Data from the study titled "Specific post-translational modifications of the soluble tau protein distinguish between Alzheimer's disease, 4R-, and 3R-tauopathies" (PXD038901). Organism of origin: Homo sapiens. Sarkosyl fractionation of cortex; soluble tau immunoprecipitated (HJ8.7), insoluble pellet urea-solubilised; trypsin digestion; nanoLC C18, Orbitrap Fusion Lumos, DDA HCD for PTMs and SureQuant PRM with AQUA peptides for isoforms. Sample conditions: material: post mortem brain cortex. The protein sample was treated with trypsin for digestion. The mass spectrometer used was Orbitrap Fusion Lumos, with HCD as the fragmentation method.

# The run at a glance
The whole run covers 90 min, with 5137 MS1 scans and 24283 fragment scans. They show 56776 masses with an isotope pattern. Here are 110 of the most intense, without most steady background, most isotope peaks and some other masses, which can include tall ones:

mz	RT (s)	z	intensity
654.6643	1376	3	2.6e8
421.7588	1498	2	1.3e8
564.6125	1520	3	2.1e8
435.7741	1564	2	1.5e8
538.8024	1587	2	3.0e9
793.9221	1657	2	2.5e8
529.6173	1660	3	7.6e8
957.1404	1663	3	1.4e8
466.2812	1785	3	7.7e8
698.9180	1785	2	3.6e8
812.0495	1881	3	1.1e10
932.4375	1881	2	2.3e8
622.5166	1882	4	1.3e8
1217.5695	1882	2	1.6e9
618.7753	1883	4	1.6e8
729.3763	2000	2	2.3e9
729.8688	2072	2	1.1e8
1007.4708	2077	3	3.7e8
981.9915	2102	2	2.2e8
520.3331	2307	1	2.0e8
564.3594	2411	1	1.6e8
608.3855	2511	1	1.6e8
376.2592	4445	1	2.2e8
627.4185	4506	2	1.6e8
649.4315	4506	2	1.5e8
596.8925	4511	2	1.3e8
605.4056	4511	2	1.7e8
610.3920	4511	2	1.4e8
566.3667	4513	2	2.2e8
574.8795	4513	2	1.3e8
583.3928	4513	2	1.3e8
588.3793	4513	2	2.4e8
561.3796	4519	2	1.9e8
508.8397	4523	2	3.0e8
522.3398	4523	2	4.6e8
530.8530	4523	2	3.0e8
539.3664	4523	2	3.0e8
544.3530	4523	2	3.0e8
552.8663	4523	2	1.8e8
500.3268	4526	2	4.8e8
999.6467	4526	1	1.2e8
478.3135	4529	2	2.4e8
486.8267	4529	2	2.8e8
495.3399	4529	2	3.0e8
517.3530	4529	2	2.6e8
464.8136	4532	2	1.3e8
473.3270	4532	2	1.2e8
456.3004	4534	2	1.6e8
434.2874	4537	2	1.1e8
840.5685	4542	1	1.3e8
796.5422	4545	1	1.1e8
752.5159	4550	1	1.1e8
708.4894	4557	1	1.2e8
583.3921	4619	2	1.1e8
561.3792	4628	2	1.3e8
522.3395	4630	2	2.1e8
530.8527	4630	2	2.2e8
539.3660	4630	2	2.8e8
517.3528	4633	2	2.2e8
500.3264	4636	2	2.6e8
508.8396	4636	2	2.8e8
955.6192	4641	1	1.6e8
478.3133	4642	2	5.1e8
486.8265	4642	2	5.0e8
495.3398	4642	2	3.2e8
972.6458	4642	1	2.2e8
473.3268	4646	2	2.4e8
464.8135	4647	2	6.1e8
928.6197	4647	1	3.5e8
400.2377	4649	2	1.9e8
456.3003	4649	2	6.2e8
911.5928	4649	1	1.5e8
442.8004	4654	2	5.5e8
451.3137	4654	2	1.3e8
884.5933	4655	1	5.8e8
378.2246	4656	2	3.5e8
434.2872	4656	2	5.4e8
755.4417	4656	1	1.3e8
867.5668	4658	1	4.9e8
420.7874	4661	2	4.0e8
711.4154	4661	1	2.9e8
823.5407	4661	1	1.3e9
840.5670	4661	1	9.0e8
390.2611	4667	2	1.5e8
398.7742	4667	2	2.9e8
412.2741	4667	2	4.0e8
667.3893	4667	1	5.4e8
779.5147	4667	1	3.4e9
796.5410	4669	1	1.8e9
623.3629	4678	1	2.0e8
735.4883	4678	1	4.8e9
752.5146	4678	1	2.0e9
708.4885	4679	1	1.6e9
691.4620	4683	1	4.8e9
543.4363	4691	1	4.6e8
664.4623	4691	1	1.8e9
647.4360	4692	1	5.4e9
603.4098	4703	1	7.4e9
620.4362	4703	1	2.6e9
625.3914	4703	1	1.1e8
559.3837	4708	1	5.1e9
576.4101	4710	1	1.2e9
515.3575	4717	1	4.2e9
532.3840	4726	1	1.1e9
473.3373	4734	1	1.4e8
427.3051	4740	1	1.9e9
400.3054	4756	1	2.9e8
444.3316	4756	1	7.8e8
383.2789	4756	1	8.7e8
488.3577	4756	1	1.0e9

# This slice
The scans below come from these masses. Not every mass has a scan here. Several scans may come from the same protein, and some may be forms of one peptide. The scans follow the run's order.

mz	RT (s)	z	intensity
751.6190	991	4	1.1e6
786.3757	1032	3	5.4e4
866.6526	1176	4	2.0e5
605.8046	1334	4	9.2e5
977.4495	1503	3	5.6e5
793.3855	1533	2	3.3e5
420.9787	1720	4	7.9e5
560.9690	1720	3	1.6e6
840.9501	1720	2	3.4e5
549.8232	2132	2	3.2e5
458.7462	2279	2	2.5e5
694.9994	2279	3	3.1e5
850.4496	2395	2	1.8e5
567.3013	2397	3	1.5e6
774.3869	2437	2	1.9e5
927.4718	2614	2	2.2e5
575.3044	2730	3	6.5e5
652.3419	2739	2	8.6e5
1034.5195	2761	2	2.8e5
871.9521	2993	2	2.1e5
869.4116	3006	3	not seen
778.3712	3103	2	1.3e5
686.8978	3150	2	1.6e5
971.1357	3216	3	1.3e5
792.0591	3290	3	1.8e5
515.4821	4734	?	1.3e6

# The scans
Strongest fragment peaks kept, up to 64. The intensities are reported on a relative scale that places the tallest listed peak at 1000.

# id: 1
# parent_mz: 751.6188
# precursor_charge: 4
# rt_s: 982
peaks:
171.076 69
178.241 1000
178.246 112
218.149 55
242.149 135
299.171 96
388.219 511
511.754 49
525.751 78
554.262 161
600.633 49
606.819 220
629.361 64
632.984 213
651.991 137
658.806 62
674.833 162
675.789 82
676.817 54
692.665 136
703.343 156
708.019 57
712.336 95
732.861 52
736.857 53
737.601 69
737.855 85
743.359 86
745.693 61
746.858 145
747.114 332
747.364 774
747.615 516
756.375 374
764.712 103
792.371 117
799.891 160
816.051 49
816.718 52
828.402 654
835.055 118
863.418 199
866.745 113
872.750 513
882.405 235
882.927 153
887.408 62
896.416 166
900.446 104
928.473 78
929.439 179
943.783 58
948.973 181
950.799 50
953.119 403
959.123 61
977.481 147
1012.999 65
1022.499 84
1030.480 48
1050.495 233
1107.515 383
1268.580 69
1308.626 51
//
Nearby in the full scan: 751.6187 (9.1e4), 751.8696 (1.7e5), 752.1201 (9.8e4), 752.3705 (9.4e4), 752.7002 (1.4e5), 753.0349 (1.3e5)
Identified fragments:
ion	m/z
prec-NH3++++	747.36
y18++	828.40
prec-NH3++++ M+1	747.62
b29+++	872.75
y4	388.22
b32+++	953.12
b13	1107.52
y16++	756.38
prec-H2O++++	747.11
b10	882.41
b12	1050.50
y13++	606.82
y20+++	632.98
y20++	948.97
b31+++	929.44
b20++	896.42
b15++	674.83
b13++	554.26
y17++	799.89
b16++	703.34
y21++	977.48
b17++	746.86
y21+++	651.99
b23+++	692.67
int(P(+15.99)K)	242.15
b28+++	835.06
b26+++	792.37
y25+++	764.71
int(GP(+15.99)K)	299.17
b8	712.34
b17-H2O++	737.86
a12	1022.50
y10	928.47
b12++	525.75
int(P(+15.99)G)	171.08
y22++	1013.00
y7	629.36
b20-H2O++	887.41
y23+++	708.02
y2	218.15
b29++	1308.63
b27+++	816.05
Best hit: GPAGERGSP(+15.99)GPAGP(+15.99)KGSP(+15.99)GEAGRP(+15.99)GEAGLP(+15.99)GAK - likely

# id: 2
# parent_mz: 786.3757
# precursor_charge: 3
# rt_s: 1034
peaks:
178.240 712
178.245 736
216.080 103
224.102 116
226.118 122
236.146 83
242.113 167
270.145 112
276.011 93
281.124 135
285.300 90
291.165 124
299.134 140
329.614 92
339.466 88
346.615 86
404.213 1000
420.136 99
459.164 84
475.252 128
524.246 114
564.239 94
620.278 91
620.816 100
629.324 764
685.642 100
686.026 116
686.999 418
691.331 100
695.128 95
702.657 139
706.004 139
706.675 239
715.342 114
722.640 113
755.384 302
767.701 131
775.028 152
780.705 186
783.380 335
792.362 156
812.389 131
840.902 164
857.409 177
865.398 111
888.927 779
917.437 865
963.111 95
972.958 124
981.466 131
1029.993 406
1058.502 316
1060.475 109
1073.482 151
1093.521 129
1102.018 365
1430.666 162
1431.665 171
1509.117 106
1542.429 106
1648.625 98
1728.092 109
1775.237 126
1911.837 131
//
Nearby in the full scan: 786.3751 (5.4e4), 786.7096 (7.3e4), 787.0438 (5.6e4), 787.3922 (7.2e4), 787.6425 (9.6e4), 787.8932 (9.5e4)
Identified fragments:
ion	m/z
y4	404.21
y21++	917.44
y20++	888.93
y7	629.32
y23++	1029.99
y25++	1102.02
y17++	783.38
y24++	1058.50
prec-NH3+++	780.71
b3	242.11
b10	792.36
y12	1073.48
b4	299.13
y24+++	706.00
b4-H2O	281.12
y22++	981.47
y5	475.25
y3	291.17
y22-NH3++	972.96
int(PQ)	226.12
b3-H2O	224.10
b6	524.25
b7-NH3	564.24
Best hit: GPSGPQGPGGPP(+15.99)GPKGNSGEPGAP(+15.99)GSK - long shot

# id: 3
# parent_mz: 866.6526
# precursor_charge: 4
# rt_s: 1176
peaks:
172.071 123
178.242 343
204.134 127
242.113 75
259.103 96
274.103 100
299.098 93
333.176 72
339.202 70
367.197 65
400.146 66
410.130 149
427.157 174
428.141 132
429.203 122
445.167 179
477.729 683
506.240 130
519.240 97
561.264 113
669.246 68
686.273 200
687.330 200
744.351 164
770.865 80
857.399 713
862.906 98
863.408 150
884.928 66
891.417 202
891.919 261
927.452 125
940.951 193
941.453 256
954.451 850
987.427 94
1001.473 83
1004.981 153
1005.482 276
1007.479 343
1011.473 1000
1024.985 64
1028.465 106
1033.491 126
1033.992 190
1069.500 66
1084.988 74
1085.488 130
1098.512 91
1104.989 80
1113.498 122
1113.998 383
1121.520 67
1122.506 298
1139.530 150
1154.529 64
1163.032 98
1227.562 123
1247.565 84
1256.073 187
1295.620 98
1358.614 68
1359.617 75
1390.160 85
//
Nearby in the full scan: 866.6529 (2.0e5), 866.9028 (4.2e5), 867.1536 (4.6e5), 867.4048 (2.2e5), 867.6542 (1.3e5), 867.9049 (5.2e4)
Identified fragments:
ion	m/z
y11	1011.47
y10	954.45
y9	857.40
y10++	477.73
y12-NH3	1122.51
b8	686.27
y7	687.33
b5	445.17
b5-H2O	427.16
y8	744.35
y12	1139.53
b5-NH3	428.14
b24++ M+1	1085.49
y11++	506.24
y2	204.13
b2	172.07
y9++	429.20
b25++	1113.50
y12-H2O++	561.26
int(SGE)	274.10
b26++	1163.03
y14	1295.62
y5	519.24
b3	259.10
b4-NH3	299.10
b25-NH3++	1104.99
int(P(+15.99)GA)	242.11
b24++	1084.99
y3	333.18
b8-NH3	669.25
y12-H2O	1121.52
b26-NH3++	1154.53
Best hit: GNSGEP(+15.99)GAP(+15.99)GSKGDTGAKGEP(+15.99)GP(+15.99)VGVQGPP(+15.99)GPAGEEGK - toss-up

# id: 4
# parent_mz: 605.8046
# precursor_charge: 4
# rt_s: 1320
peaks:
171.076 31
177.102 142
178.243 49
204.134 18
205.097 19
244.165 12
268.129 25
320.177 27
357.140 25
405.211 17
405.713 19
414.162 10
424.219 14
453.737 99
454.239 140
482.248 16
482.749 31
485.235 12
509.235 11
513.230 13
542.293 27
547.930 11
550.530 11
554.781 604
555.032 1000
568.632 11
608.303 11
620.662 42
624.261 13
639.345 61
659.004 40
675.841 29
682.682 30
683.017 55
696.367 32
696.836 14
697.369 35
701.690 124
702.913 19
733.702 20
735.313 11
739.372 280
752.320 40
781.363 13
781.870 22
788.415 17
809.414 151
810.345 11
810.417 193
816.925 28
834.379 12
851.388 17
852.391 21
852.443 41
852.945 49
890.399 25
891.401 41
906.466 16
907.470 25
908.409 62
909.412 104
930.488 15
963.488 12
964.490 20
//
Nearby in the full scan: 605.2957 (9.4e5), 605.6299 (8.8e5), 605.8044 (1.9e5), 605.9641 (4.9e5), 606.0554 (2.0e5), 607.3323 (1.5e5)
Identified fragments:
ion	m/z
y25++++ M+1	555.03
y25++++	554.78
y25+++	739.37
a2	177.10
y24+++	701.69
y7	639.35
y23+++ M+1	683.02
y19++ M+1	852.95
y21+++	620.66
y19++	852.44
y22+++	659.00
y23+++	682.68
y15++	675.84
y18++	816.93
y7++	320.18
int(P(+15.99)GP)	268.13
int(P(+15.99)GAD)	357.14
b2	205.10
y17++	788.42
y21++	930.49
int(P(+15.99)GADGV)	513.23
y2	244.17
y19+++	568.63
int(P(+15.99)GADG)	414.16
Best hit: GFP(+15.99)GADGVAGPKGPAGERGSP(+15.99)GPAGPK - long shot; GFP(+15.99)GADGVAGPKGPAGERGSPGP(+15.99)AGPK - long shot
The fragments leave the site open.

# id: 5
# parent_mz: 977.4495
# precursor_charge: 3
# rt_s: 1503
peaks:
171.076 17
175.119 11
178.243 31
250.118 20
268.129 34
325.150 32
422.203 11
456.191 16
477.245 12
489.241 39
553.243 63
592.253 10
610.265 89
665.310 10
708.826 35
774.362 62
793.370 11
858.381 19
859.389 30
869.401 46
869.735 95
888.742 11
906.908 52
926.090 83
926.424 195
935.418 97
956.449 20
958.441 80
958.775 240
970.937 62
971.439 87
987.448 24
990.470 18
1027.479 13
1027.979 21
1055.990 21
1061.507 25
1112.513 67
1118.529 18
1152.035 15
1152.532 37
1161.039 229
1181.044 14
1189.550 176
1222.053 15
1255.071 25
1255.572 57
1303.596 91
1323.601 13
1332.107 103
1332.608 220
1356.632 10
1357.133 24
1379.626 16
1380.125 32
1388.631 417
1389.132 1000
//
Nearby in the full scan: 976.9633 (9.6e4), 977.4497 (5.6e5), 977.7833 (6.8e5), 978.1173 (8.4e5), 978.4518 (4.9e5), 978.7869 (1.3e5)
Identified fragments:
ion	m/z
y30++ M+1	1389.13
y30++	1388.63
y31+++ M+1	958.78
y25++	1161.04
y29++ M+1	1332.61
y30+++ M+1	926.42
y26++	1189.55
y29++	1332.11
y20++	935.42
y28++	1303.60
b7	610.27
prec-H2O+++	971.44
y30+++	926.09
y31+++	958.44
y24++	1112.51
b6	553.24
y21++	970.94
y13-NH3	1255.57
y19++	906.91
y5	489.24
y25-NH3++	1152.53
y15++	708.83
b3	268.13
b4	325.15
y30-NH3++	1380.13
y9	859.39
y27++	1255.07
b12	1061.51
y11	987.45
y22++ M+1	1027.98
y23++	1055.99
b3-H2O	250.12
y18++	858.38
b13	1118.53
b11	990.47
int(P(+15.99)G)	171.08
y30-H2O++	1379.63
int(P(+15.99)GPMG)	456.19
y25-H2O++	1152.04
y26-NH3++	1181.04
y29-NH3++	1323.60
y22++	1027.48
y1	175.12
b5	422.20
y14++	665.31
b7-H2O	592.25
Best hit: GPP(+15.99)GPMGPP(+15.99)GLAGPP(+15.99)GESGREGAP(+15.99)GAEGSP(+15.99)GR - likely

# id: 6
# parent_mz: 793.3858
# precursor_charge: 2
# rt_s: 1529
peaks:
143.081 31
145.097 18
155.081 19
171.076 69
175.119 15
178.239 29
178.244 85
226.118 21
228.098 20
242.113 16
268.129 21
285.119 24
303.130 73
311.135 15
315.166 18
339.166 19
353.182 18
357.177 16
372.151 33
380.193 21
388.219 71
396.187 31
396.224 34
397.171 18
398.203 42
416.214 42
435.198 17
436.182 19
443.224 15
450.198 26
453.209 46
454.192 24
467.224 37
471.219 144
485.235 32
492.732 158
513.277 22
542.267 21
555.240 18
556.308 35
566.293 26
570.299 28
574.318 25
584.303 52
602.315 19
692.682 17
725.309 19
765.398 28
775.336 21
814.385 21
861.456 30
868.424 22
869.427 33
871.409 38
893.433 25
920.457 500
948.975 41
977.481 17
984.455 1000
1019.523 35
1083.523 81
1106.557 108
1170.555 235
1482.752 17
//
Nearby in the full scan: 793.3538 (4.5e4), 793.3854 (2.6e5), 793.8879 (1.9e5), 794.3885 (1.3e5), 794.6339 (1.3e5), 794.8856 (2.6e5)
Identified fragments:
ion	m/z
y10	984.46
y10-CH4SO	920.46
b13	1170.56
y10++	492.73
y12-CH4SO	1106.56
y11	1083.52
b4	303.13
a5	388.22
b2-H2O	171.08
b7-H2O	584.30
b5-H2O	398.20
b5	416.21
y9	871.41
y11-CH4SO	1019.52
b10	869.43
b6-H2O	485.24
y6	570.30
a7	574.32
b4-H2O	285.12
y5	513.28
int(P(+15.99)GP)	268.13
y11++	542.27
y8	814.39
b3-H2O	228.10
b7	602.32
int(PSGP)	339.17
int(GP)	155.08
int(GGIS)	315.17
int(GPS)	242.11
int(SVP(+15.99)G)	357.18
y1	175.12
Best hit: STGGISVP(+15.99)GPM(+15.99)GPSGPR - likely; STGGISVP(+15.99)GP(+15.99)MGPSGPR - long shot
The fragments leave the site open.

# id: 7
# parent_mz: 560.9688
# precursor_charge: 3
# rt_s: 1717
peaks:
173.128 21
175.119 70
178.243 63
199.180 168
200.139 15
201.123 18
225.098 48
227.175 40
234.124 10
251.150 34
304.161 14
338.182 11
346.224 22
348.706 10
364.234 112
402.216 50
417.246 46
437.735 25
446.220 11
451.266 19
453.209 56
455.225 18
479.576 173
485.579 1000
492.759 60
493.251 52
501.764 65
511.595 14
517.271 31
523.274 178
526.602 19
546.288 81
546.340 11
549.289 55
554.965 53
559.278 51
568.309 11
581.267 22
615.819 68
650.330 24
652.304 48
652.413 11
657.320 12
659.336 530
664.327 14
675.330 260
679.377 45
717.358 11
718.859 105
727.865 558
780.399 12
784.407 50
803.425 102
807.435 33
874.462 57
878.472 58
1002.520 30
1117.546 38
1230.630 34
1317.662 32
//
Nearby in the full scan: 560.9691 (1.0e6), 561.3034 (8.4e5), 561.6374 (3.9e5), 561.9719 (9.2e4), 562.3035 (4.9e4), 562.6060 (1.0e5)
Identified fragments:
ion	m/z
y12+++	485.58
y12++	727.87
y11++	659.34
y5	675.33
y13+++	523.27
a2	199.18
b3	364.23
y12-H2O++	718.86
y6	803.43
y4	546.29
y1	175.12
y10++	615.82
y8++	501.76
y8-H2O++	492.76
b8	878.47
y7	874.46
int(HSLD)	453.21
prec-H2O+++	554.97
y8-NH3++	493.25
y9++	559.28
y13++	784.41
y6++	402.22
int(HS)	225.10
y3	417.25
b6	679.38
b2	227.18
y9	1117.55
int(LH)	251.15
y10	1230.63
b7	807.44
y11	1317.66
y8	1002.52
y7++	437.74
y11-H2O++	650.33
b3-H2O	346.22
int(SL-CO)	173.13
b4	451.27
int(SL)	201.12
int(AK)	200.14
y2	304.16
y5-H2O	657.32
b10++	568.31
int(LHS)	338.18
b5-H2O	546.34
Best hit: LLHSLDQAKEELER - near certain

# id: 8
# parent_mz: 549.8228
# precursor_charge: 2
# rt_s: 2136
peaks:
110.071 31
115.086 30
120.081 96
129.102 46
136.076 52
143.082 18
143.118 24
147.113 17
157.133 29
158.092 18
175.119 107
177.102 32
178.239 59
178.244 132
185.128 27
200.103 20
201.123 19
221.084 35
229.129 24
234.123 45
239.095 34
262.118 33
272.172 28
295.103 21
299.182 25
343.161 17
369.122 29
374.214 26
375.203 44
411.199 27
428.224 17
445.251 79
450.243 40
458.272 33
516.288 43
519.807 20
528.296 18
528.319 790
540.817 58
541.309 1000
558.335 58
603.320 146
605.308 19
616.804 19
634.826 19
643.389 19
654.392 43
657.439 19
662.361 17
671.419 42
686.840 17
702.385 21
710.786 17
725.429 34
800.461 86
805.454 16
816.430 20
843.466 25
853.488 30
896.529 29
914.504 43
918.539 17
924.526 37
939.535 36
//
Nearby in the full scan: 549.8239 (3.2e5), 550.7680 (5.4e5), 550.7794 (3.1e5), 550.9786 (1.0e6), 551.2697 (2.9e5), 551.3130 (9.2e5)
Identified fragments:
ion	m/z
b4	541.31
y1	175.12
y7	800.46
y4	445.25
y5	558.34
prec-H2O++	540.82
b5	654.39
y6	671.42
b8	924.53
y8-NH3	939.54
b6	725.43
a1	115.09
b7	853.49
a8	896.53
int(IA-CO)	157.13
int(IA)	185.13
b3-NH3	411.20
y3	374.21
b2	299.18
y2-NH3	229.13
int(AQ)	200.10
y1-NH3	158.09
b1	143.08
b3	428.22
Best hit: (+43.01)-VRELIAQAR - very likely

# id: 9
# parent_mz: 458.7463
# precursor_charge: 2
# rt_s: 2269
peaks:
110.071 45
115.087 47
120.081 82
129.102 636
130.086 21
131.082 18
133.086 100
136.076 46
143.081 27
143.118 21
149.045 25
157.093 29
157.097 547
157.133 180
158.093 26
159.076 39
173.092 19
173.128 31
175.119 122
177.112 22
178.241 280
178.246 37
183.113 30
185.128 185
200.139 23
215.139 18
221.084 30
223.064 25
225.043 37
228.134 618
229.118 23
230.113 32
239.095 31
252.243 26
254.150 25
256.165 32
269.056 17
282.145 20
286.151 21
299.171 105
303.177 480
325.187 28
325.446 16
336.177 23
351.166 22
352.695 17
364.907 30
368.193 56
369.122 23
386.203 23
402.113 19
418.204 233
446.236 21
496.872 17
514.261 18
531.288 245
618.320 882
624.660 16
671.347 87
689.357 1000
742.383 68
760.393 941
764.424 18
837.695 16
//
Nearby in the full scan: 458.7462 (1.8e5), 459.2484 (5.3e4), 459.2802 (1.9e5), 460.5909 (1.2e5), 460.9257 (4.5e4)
Identified fragments:
ion	m/z
y7	689.36
y8	760.39
y6	618.32
a1	129.10
b2	228.13
b1	157.10
y3	303.18
y5	531.29
y4	418.20
y1	175.12
b3	299.17
b4-H2O	368.19
int(AA-CO)	115.09
int(AS)	159.08
int(AAS)	230.11
int(AA)	143.08
y1-NH3	158.09
y7-H2O++	336.18
a2	200.14
int(LD)	229.12
b4	386.20
y3-NH3	286.15
y5-NH3	514.26
int(AS-CO)	131.08
Best hit: (+43.01)-LAASLDGAR - very likely

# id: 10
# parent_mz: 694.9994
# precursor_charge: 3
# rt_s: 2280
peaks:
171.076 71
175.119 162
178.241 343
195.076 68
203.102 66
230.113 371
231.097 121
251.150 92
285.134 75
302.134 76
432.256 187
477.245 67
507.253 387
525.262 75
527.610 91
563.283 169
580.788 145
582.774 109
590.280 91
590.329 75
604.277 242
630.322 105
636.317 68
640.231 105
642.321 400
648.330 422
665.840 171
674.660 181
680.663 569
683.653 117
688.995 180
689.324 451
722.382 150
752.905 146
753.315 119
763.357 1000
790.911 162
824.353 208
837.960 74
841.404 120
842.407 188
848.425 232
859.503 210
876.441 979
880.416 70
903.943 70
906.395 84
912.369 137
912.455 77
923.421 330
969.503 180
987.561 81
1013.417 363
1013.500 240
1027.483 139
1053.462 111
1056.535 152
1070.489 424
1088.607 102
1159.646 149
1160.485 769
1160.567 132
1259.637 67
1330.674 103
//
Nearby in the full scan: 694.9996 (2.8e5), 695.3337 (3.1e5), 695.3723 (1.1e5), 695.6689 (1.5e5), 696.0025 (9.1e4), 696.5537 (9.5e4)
Identified fragments:
ion	m/z
y7	763.36
y8	876.44
prec-NH3+++	689.32
b9	1070.49
y6	648.33
y17+++	642.32
y9++	507.25
int(TQ)	230.11
b8	923.42
b10++	604.28
y9	1013.50
y15++	848.43
b7	824.35
y4	432.26
prec-H2O+++	689.00
y12++	665.84
y1	175.12
y14++	790.91
y13++	722.38
y10++	580.79
y10	1160.57
b6	753.32
b9-NH3	1053.46
y11++	630.32
b5	640.23
y12	1330.67
int(HL)	251.15
b8-NH3	906.40
y16++	912.46
int(FH)	285.13
y16-NH3++	903.94
y11	1259.64
Best hit: (+43.01)-DTQDHLAVFHLDSEASVR - long shot

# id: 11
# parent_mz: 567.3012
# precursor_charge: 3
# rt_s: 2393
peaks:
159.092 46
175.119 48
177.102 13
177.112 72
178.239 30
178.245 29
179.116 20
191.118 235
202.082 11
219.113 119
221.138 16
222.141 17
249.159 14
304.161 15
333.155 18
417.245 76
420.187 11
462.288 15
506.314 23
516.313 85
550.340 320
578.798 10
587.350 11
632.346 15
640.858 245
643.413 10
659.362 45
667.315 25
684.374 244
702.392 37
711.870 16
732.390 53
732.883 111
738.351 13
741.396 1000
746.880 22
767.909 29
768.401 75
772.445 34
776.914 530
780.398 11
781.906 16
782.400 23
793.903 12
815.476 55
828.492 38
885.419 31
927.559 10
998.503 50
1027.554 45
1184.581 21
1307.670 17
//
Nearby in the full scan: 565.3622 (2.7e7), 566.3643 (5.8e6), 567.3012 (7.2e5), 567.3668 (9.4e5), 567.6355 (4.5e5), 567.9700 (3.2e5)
Identified fragments:
ion	m/z
y12++	741.40
y13++	776.91
y10++	640.86
y11++	684.37
a2	191.12
b2	219.11
y12-NH3++	732.88
y4	516.31
y3	417.25
y13-NH3++	768.40
y6	815.48
y12-H2O++	732.39
b9	998.50
y1	175.12
imm W	159.09
y8	1027.55
y5	702.39
b8	885.42
y13-H2O++	767.91
b10	1184.58
b3	333.16
y2	304.16
y10-NH3++	632.35
b4	420.19
int(NS)	202.08
Best hit: FANSPRPDLWVLER - near certain

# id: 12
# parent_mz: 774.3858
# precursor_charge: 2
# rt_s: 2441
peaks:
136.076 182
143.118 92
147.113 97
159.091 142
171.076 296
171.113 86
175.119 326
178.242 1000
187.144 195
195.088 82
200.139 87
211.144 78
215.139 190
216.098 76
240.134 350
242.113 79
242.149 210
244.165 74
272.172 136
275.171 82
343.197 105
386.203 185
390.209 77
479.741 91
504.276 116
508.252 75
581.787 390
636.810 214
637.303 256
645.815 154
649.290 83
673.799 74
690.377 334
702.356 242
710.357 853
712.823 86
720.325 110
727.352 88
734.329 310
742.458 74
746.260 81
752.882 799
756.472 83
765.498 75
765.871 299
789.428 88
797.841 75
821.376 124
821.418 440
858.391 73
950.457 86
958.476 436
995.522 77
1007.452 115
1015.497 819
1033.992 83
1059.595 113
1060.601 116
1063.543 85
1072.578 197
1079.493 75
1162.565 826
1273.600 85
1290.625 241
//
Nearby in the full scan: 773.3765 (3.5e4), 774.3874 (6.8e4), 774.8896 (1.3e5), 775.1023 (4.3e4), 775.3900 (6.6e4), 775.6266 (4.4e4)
Identified fragments:
ion	m/z
y10	1162.57
y9	1015.50
y7	821.42
y8	958.48
y10++	581.79
b2-H2O	240.13
y6	690.38
y1	175.12
prec-NH3++	765.87
y11-NH3++	637.30
y12++	702.36
y11	1290.63
y11-H2O++	636.81
int(LQ)	242.15
b3	386.20
y11++	645.82
y4	504.28
y8++	479.74
b6	727.35
y11-NH3	1273.60
int(GH)	195.09
y9++	508.25
b7	858.39
Best hit: (+43.01)-TLQFGHMSVTVER - very likely

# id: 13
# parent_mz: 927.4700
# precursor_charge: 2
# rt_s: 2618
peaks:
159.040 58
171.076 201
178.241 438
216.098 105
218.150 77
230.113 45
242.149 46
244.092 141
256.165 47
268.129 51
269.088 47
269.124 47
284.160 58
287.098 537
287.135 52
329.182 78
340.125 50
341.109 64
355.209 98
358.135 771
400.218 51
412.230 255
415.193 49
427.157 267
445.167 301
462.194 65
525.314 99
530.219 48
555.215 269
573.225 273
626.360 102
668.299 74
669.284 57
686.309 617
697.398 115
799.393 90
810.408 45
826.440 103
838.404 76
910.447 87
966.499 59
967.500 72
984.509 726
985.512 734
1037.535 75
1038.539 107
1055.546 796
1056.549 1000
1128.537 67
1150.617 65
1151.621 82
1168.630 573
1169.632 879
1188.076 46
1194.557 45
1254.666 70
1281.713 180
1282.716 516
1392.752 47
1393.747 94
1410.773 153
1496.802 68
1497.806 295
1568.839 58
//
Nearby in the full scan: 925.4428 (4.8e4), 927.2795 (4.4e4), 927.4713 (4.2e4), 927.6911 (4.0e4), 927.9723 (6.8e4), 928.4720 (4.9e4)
Identified fragments:
ion	m/z
y11 M+1	1056.55
y11	1055.55
b3	358.14
y10 M+1	985.51
y10	984.51
b6	686.31
y12	1168.63
b2	287.10
b4	445.17
b5	573.23
b5-H2O	555.22
b4-H2O	427.16
y4	412.23
y13	1281.71
y7	697.40
int(SQ)	216.10
y8	826.44
y6	626.36
y5	525.31
y3	355.21
b7	799.39
y12-H2O M+1	1151.62
int(SQL)	329.18
y2	218.15
y11-H2O	1037.54
b6-H2O	668.30
y10-H2O M+1	967.50
y15	1496.80
y12-H2O	1150.62
b3-NH3	341.11
y10-H2O	966.50
b1	159.04
b6-NH3	669.28
int(QAS)	287.14
int(ASQL)	400.22
b3-H2O	340.13
int(QASQ)	415.19
int(QAS-H2O)	269.12
b2-H2O	269.09
y14-NH3	1392.75
int(QL)	242.15
int(AGT)	230.11
Best hit: (+43.01)-DQASQLLAGTEATLGHAK - likely

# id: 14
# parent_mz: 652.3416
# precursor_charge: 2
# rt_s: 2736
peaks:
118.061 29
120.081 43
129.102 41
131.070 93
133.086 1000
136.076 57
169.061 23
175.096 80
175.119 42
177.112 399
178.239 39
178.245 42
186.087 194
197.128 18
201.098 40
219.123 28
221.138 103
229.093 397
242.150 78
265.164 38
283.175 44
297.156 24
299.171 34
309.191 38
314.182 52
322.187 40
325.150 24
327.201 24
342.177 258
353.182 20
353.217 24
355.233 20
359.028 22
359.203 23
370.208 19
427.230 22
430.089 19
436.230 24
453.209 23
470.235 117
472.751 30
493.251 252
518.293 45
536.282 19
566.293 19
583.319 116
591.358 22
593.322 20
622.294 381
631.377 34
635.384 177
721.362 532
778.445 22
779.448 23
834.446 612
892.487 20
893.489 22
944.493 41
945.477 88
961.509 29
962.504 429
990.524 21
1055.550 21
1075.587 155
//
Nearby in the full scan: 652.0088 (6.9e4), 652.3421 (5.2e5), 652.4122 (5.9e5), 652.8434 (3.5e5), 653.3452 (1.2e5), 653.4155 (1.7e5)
Identified fragments:
ion	m/z
y7	834.45
y6	721.36
y8	962.50
b2	229.09
y5	622.29
b3	342.18
y4	493.25
y9	1075.59
b4	470.24
b5	583.32
y8-NH3	945.48
int(QL)	242.15
a3	314.18
imm F	120.08
y1	175.12
y8-H2O	944.49
y2	322.19
a2	201.10
y8-H2O++	472.75
y3	436.23
b3-NH3	325.15
b4-NH3	453.21
y10-H2O++	593.32
int(LQL)	355.23
int(QLQ)	370.21
b5-NH3	566.29
Best hit: (+43.01)-GQLQLVEGNFR - likely

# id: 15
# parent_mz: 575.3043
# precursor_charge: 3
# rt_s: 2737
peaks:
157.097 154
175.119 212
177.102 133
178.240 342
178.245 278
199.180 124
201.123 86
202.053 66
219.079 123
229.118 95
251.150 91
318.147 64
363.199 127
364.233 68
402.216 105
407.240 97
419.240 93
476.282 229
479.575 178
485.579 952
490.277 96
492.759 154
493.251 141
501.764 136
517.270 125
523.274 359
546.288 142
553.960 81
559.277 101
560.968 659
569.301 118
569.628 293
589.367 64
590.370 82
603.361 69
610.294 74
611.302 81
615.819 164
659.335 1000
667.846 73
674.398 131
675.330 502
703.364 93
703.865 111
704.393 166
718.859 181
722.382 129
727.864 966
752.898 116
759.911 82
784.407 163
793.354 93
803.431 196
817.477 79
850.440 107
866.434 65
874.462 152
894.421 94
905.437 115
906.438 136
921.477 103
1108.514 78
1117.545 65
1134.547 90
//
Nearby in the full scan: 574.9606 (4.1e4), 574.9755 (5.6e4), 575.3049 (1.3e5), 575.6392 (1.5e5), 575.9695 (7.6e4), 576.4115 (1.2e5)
Relative to scan 7, the neutral mass is about 43.01 Da heavier. Shared peaks include that scan's y9, y9++, y10++, y11++, y12++, y12+++, y13++ and y13+++. Moved by the same mass: that scan's b3 to 407.24, b6 to 722.38, b7 to 850.44, b8 to 921.48.
Identified fragments:
ion	m/z
y11++	659.34
y12++	727.86
y12+++	485.58
y5	675.33
y13+++	523.27
prec-NH3+++	569.63
y1	175.12
y6	803.43
y12-H2O++	718.86
y10++	615.82
y13++	784.41
b1	157.10
y8-H2O++	492.76
y7	874.46
y4	546.29
y8-NH3++	493.25
y8++	501.76
b6	722.38
prec-H2O+++	569.30
b7	850.44
y6++	402.22
b8	921.48
y9++	559.28
b3	407.24
int(LD)	229.12
int(LH)	251.15
int(SL)	201.12
y9	1117.55
Best hit: (+43.01)-LLHSLDQAKEELER - very likely

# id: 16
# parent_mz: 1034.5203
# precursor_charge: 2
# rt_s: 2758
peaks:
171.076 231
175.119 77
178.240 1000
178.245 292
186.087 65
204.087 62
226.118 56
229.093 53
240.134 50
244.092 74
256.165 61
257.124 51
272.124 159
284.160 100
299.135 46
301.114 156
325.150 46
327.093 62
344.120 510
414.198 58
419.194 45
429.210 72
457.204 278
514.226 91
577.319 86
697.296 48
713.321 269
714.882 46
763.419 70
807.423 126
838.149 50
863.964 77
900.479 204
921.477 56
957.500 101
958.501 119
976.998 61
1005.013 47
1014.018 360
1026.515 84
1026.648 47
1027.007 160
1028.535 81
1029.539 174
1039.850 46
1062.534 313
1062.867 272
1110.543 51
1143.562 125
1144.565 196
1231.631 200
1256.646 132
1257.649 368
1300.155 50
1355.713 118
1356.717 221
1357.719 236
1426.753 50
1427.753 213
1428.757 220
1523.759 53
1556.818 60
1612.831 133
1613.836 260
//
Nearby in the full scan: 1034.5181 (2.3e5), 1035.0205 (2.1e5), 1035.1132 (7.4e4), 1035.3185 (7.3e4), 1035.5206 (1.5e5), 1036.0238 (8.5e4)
Identified fragments:
ion	m/z
b3	344.12
b4	457.20
b7	713.32
y8	900.48
y12	1256.65
y11	1143.56
y9 M+1	958.50
y13	1355.71
y9	957.50
b5	514.23
y5	577.32
y10	1028.54
int(DAG)	244.09
a4	429.21
y7	763.42
b3-NH3	327.09
int(QDLG)	414.20
b2	229.09
int(GQA)	257.12
y14	1426.75
Best hit: (+43.01)-GQDLGQAVLDAGHSVSTLEK - very likely

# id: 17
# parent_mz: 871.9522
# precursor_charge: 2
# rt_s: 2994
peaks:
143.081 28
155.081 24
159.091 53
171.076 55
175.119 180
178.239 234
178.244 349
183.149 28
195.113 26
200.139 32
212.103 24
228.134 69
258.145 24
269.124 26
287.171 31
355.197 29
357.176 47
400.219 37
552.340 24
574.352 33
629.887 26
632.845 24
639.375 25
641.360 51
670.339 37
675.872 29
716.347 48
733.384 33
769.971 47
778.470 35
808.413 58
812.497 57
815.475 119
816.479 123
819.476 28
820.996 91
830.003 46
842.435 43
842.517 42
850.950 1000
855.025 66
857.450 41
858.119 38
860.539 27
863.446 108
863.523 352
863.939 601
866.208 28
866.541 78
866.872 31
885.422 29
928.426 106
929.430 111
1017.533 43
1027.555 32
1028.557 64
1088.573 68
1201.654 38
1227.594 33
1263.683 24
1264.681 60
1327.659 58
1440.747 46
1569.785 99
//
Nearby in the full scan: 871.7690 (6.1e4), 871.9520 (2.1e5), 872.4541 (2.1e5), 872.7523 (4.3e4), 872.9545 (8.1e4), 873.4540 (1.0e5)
Identified fragments:
ion	m/z
y1	175.12
y6 M+1	816.48
y6	815.48
b8 M+1	929.43
prec-NH3++	863.45
b8	928.43
imm W	159.09
b6	716.35
y3-NH3	400.22
b10	1227.59
y8	1027.56
y10-NH3	1263.68
Best hit: (+43.01)-FANSPRPDLWVLER - toss-up

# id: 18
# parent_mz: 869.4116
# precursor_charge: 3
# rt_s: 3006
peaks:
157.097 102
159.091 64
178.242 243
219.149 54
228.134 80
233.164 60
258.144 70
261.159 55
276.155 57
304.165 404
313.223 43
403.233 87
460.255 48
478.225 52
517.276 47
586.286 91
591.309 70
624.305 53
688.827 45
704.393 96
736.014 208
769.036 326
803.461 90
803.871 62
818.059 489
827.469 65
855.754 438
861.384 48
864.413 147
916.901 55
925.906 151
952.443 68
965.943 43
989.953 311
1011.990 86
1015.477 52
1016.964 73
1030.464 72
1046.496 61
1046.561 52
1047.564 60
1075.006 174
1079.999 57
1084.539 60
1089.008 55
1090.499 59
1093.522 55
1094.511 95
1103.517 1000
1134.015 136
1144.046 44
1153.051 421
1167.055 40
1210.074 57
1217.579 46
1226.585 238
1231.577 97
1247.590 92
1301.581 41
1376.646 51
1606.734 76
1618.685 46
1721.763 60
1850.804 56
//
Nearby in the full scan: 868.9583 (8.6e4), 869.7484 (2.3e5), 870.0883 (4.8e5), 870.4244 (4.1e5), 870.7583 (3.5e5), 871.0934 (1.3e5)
Identified fragments:
ion	m/z
y6	704.39
y7	803.46
y5	591.31
imm W	159.09
y9 M+1	1047.56
y9	1046.56
y4	478.23
Best hit: SSSYTRQEFVDMEGWVLLSTDR - toss-up

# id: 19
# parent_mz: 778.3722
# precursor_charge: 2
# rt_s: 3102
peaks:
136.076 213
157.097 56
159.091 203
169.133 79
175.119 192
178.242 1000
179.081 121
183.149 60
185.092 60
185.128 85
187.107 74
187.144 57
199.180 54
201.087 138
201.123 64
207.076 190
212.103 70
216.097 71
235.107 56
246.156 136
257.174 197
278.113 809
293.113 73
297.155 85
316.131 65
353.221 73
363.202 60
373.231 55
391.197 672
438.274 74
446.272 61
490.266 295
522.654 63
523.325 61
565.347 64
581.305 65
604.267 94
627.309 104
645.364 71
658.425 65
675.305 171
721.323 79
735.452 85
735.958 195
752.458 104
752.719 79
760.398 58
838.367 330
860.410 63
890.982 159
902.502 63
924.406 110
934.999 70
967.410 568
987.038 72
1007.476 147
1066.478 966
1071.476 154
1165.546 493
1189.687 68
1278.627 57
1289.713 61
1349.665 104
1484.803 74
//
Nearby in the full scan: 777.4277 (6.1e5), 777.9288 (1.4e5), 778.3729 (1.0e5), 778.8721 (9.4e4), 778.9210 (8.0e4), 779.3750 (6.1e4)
Identified fragments:
ion	m/z
y9	1066.48
b2	278.11
b3	391.20
y8	967.41
y10	1165.55
y7	838.37
b4	490.27
imm Y	136.08
y1	175.12
b1	207.08
y6	675.31
y2	246.16
a1	179.08
y12	1349.67
y5	604.27
int(AL)	185.13
int(EY)	293.11
a3	363.20
y11	1278.63
int(YA)	235.11
Best hit: (+43.01)-YALVVEYANEDAR - very likely

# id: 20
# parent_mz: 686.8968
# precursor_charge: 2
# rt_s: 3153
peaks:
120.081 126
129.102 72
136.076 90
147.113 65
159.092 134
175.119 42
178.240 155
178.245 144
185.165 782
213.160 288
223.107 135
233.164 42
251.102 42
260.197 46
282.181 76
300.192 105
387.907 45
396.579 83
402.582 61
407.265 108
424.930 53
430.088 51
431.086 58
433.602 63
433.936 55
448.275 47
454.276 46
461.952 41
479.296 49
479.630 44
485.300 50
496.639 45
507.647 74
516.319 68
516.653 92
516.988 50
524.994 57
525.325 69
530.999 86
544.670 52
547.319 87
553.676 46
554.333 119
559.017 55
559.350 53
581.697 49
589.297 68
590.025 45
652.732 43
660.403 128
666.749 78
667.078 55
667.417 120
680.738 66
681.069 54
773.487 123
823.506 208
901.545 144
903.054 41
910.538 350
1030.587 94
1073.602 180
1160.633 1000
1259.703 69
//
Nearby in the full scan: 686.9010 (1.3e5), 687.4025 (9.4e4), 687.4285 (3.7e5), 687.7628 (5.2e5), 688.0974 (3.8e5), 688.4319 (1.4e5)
Identified fragments:
ion	m/z
y10	1160.63
a2	185.17
y8	910.54
b2	213.16
y7	823.51
y9	1073.60
int(SY-CO)	223.11
imm F	120.08
y5	667.42
y4	554.33
y3	407.27
b3	300.19
imm Y	136.08
b3-H2O	282.18
y1-H2O	129.10
y11	1259.70
b6-H2O	589.30
y1	147.11
y2	260.20
int(SY)	251.10
Best hit: LVSYSGVLFFLK - near certain

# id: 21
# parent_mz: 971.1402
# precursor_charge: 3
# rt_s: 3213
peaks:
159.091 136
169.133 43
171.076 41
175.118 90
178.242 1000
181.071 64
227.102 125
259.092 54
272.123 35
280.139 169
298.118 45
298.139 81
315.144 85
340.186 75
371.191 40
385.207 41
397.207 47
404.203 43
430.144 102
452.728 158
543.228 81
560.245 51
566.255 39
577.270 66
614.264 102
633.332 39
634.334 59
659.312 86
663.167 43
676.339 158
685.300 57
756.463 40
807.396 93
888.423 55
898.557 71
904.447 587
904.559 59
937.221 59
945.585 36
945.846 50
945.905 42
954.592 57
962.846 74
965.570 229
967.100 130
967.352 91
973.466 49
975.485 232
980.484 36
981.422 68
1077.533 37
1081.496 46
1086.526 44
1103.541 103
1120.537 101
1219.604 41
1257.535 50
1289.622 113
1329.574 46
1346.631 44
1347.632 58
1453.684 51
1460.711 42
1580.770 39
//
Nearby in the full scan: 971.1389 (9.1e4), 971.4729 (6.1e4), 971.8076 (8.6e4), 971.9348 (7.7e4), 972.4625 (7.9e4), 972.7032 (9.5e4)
Identified fragments:
ion	m/z
y8	904.45
y9	975.49
b2	280.14
y8++	452.73
b6	676.34
imm W	159.09
y11	1289.62
y10	1103.54
b10	1120.54
y7	807.40
y1	175.12
int(PEA)	298.14
int(PEL)	340.19
b5	577.27
b1	181.07
b12 M+1	1347.63
b9	973.47
int(VPEA)	397.21
y10-NH3	1086.53
b12	1346.63
y7++	404.20
Best hit: (+43.01)-HVPEAVPEAFPELYWQAPPSYLGDR - very likely

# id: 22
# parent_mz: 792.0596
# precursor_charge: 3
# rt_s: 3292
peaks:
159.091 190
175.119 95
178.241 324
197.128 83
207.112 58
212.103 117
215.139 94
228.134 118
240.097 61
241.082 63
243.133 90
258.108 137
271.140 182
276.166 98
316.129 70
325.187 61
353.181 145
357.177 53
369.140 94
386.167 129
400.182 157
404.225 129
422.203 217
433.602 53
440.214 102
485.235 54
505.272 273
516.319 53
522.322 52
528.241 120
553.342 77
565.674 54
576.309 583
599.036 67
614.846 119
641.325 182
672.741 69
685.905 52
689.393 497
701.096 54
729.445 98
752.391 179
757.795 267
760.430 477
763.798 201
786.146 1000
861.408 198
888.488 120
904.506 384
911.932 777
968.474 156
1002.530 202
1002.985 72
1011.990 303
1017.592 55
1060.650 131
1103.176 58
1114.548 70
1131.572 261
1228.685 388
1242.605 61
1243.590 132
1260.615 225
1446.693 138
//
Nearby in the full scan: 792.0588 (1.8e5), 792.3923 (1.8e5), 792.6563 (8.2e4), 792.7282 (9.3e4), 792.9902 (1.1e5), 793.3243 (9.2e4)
Identified fragments:
ion	m/z
y5	576.31
y6	689.39
y7	760.43
y4	505.27
y10	1131.57
y11	1260.62
y9	1002.53
imm W	159.09
b5	641.33
b2	271.14
b3	400.18
y12	1446.69
b10	1243.59
int(QEQ)	386.17
y3	404.23
y8	888.49
b4	528.24
y2	276.17
y1	175.12
b9	1114.55
y11-H2O	1242.61
Best hit: (+43.01)-VQEQLSSLWEENQALATQTR - likely

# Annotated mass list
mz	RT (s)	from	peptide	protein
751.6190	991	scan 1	GPAGERGSP(+15.99)GPAGP(+15.99)KGSP(+15.99)GEAGRP(+15.99)GEAGLP(+15.99)GAK (uncertain)	COL1A1, if the peptide is right
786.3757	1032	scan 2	GPSGPQGPGGPP(+15.99)GPKGNSGEPGAP(+15.99)GSK (only a guess)	COL1A1, if the peptide is right
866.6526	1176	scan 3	GNSGEP(+15.99)GAP(+15.99)GSKGDTGAKGEP(+15.99)GP(+15.99)VGVQGPP(+15.99)GPAGEEGK (only a guess)	COL1A1, if the peptide is right
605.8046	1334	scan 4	GFP(+15.99)GADGVAGPKGPAGERGSP(+15.99)GPAGPK (only a guess)	COL1A1, if the peptide is right
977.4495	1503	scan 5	GPP(+15.99)GPMGPP(+15.99)GLAGPP(+15.99)GESGREGAP(+15.99)GAEGSP(+15.99)GR (uncertain)	COL1A1, if the peptide is right
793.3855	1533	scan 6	STGGISVP(+15.99)GPM(+15.99)GPSGPR (site uncertain)	COL1A1
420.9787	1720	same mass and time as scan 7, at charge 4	LLHSLDQAKEELER	LAMA5
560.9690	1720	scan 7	LLHSLDQAKEELER	LAMA5
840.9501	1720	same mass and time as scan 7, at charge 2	LLHSLDQAKEELER	LAMA5
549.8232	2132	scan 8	(+43.01)-VRELIAQAR	LAMA5
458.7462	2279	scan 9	(+43.01)-LAASLDGAR	LAMA5
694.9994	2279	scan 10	(+43.01)-DTQDHLAVFHLDSEASVR (only a guess)	LAMA5, if the peptide is right
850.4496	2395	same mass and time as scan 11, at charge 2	FANSPRPDLWVLER	LAMA5 (or a close relative)
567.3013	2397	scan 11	FANSPRPDLWVLER	LAMA5 (or a close relative)
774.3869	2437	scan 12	(+43.01)-TLQFGHMSVTVER	LAMA5
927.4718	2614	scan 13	(+43.01)-DQASQLLAGTEATLGHAK (uncertain)	LAMA5, if the peptide is right
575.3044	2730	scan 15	(+43.01)-LLHSLDQAKEELER	LAMA5
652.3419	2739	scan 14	(+43.01)-GQLQLVEGNFR (uncertain)	LAMA5, if the peptide is right
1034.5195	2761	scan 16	(+43.01)-GQDLGQAVLDAGHSVSTLEK	LAMA5
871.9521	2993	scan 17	(+43.01)-FANSPRPDLWVLER (only a guess)	LAMA5 (or a close relative), if the peptide is right
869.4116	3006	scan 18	SSSYTRQEFVDMEGWVLLSTDR (uncertain)	LAMA5, if the peptide is right
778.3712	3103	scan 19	(+43.01)-YALVVEYANEDAR	LAMA5
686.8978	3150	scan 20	LVSYSGVLFFLK	LAMA5
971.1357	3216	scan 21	(+43.01)-HVPEAVPEAFPELYWQAPPSYLGDR	LAMA5
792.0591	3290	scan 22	(+43.01)-VQEQLSSLWEENQALATQTR (uncertain)	LAMA5, if the peptide is right
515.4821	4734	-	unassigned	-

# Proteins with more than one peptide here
- Scans 7, 8, 9, 11, 12, 15, 16, 19, 20 and 21: 9 peptides of Laminin subunit alpha-5 (LAMA5, O15230). These scans cover residues 161-174, 1109-1121, 1680-1704, 2443-2465, 2669-2688, 2719-2727, 2836-2848 and 2972-2983 of its 3695 residues. 1 of the peptides could also come from a close relative. Scans 10, 13, 14, 17, 18 and 22 may belong here too.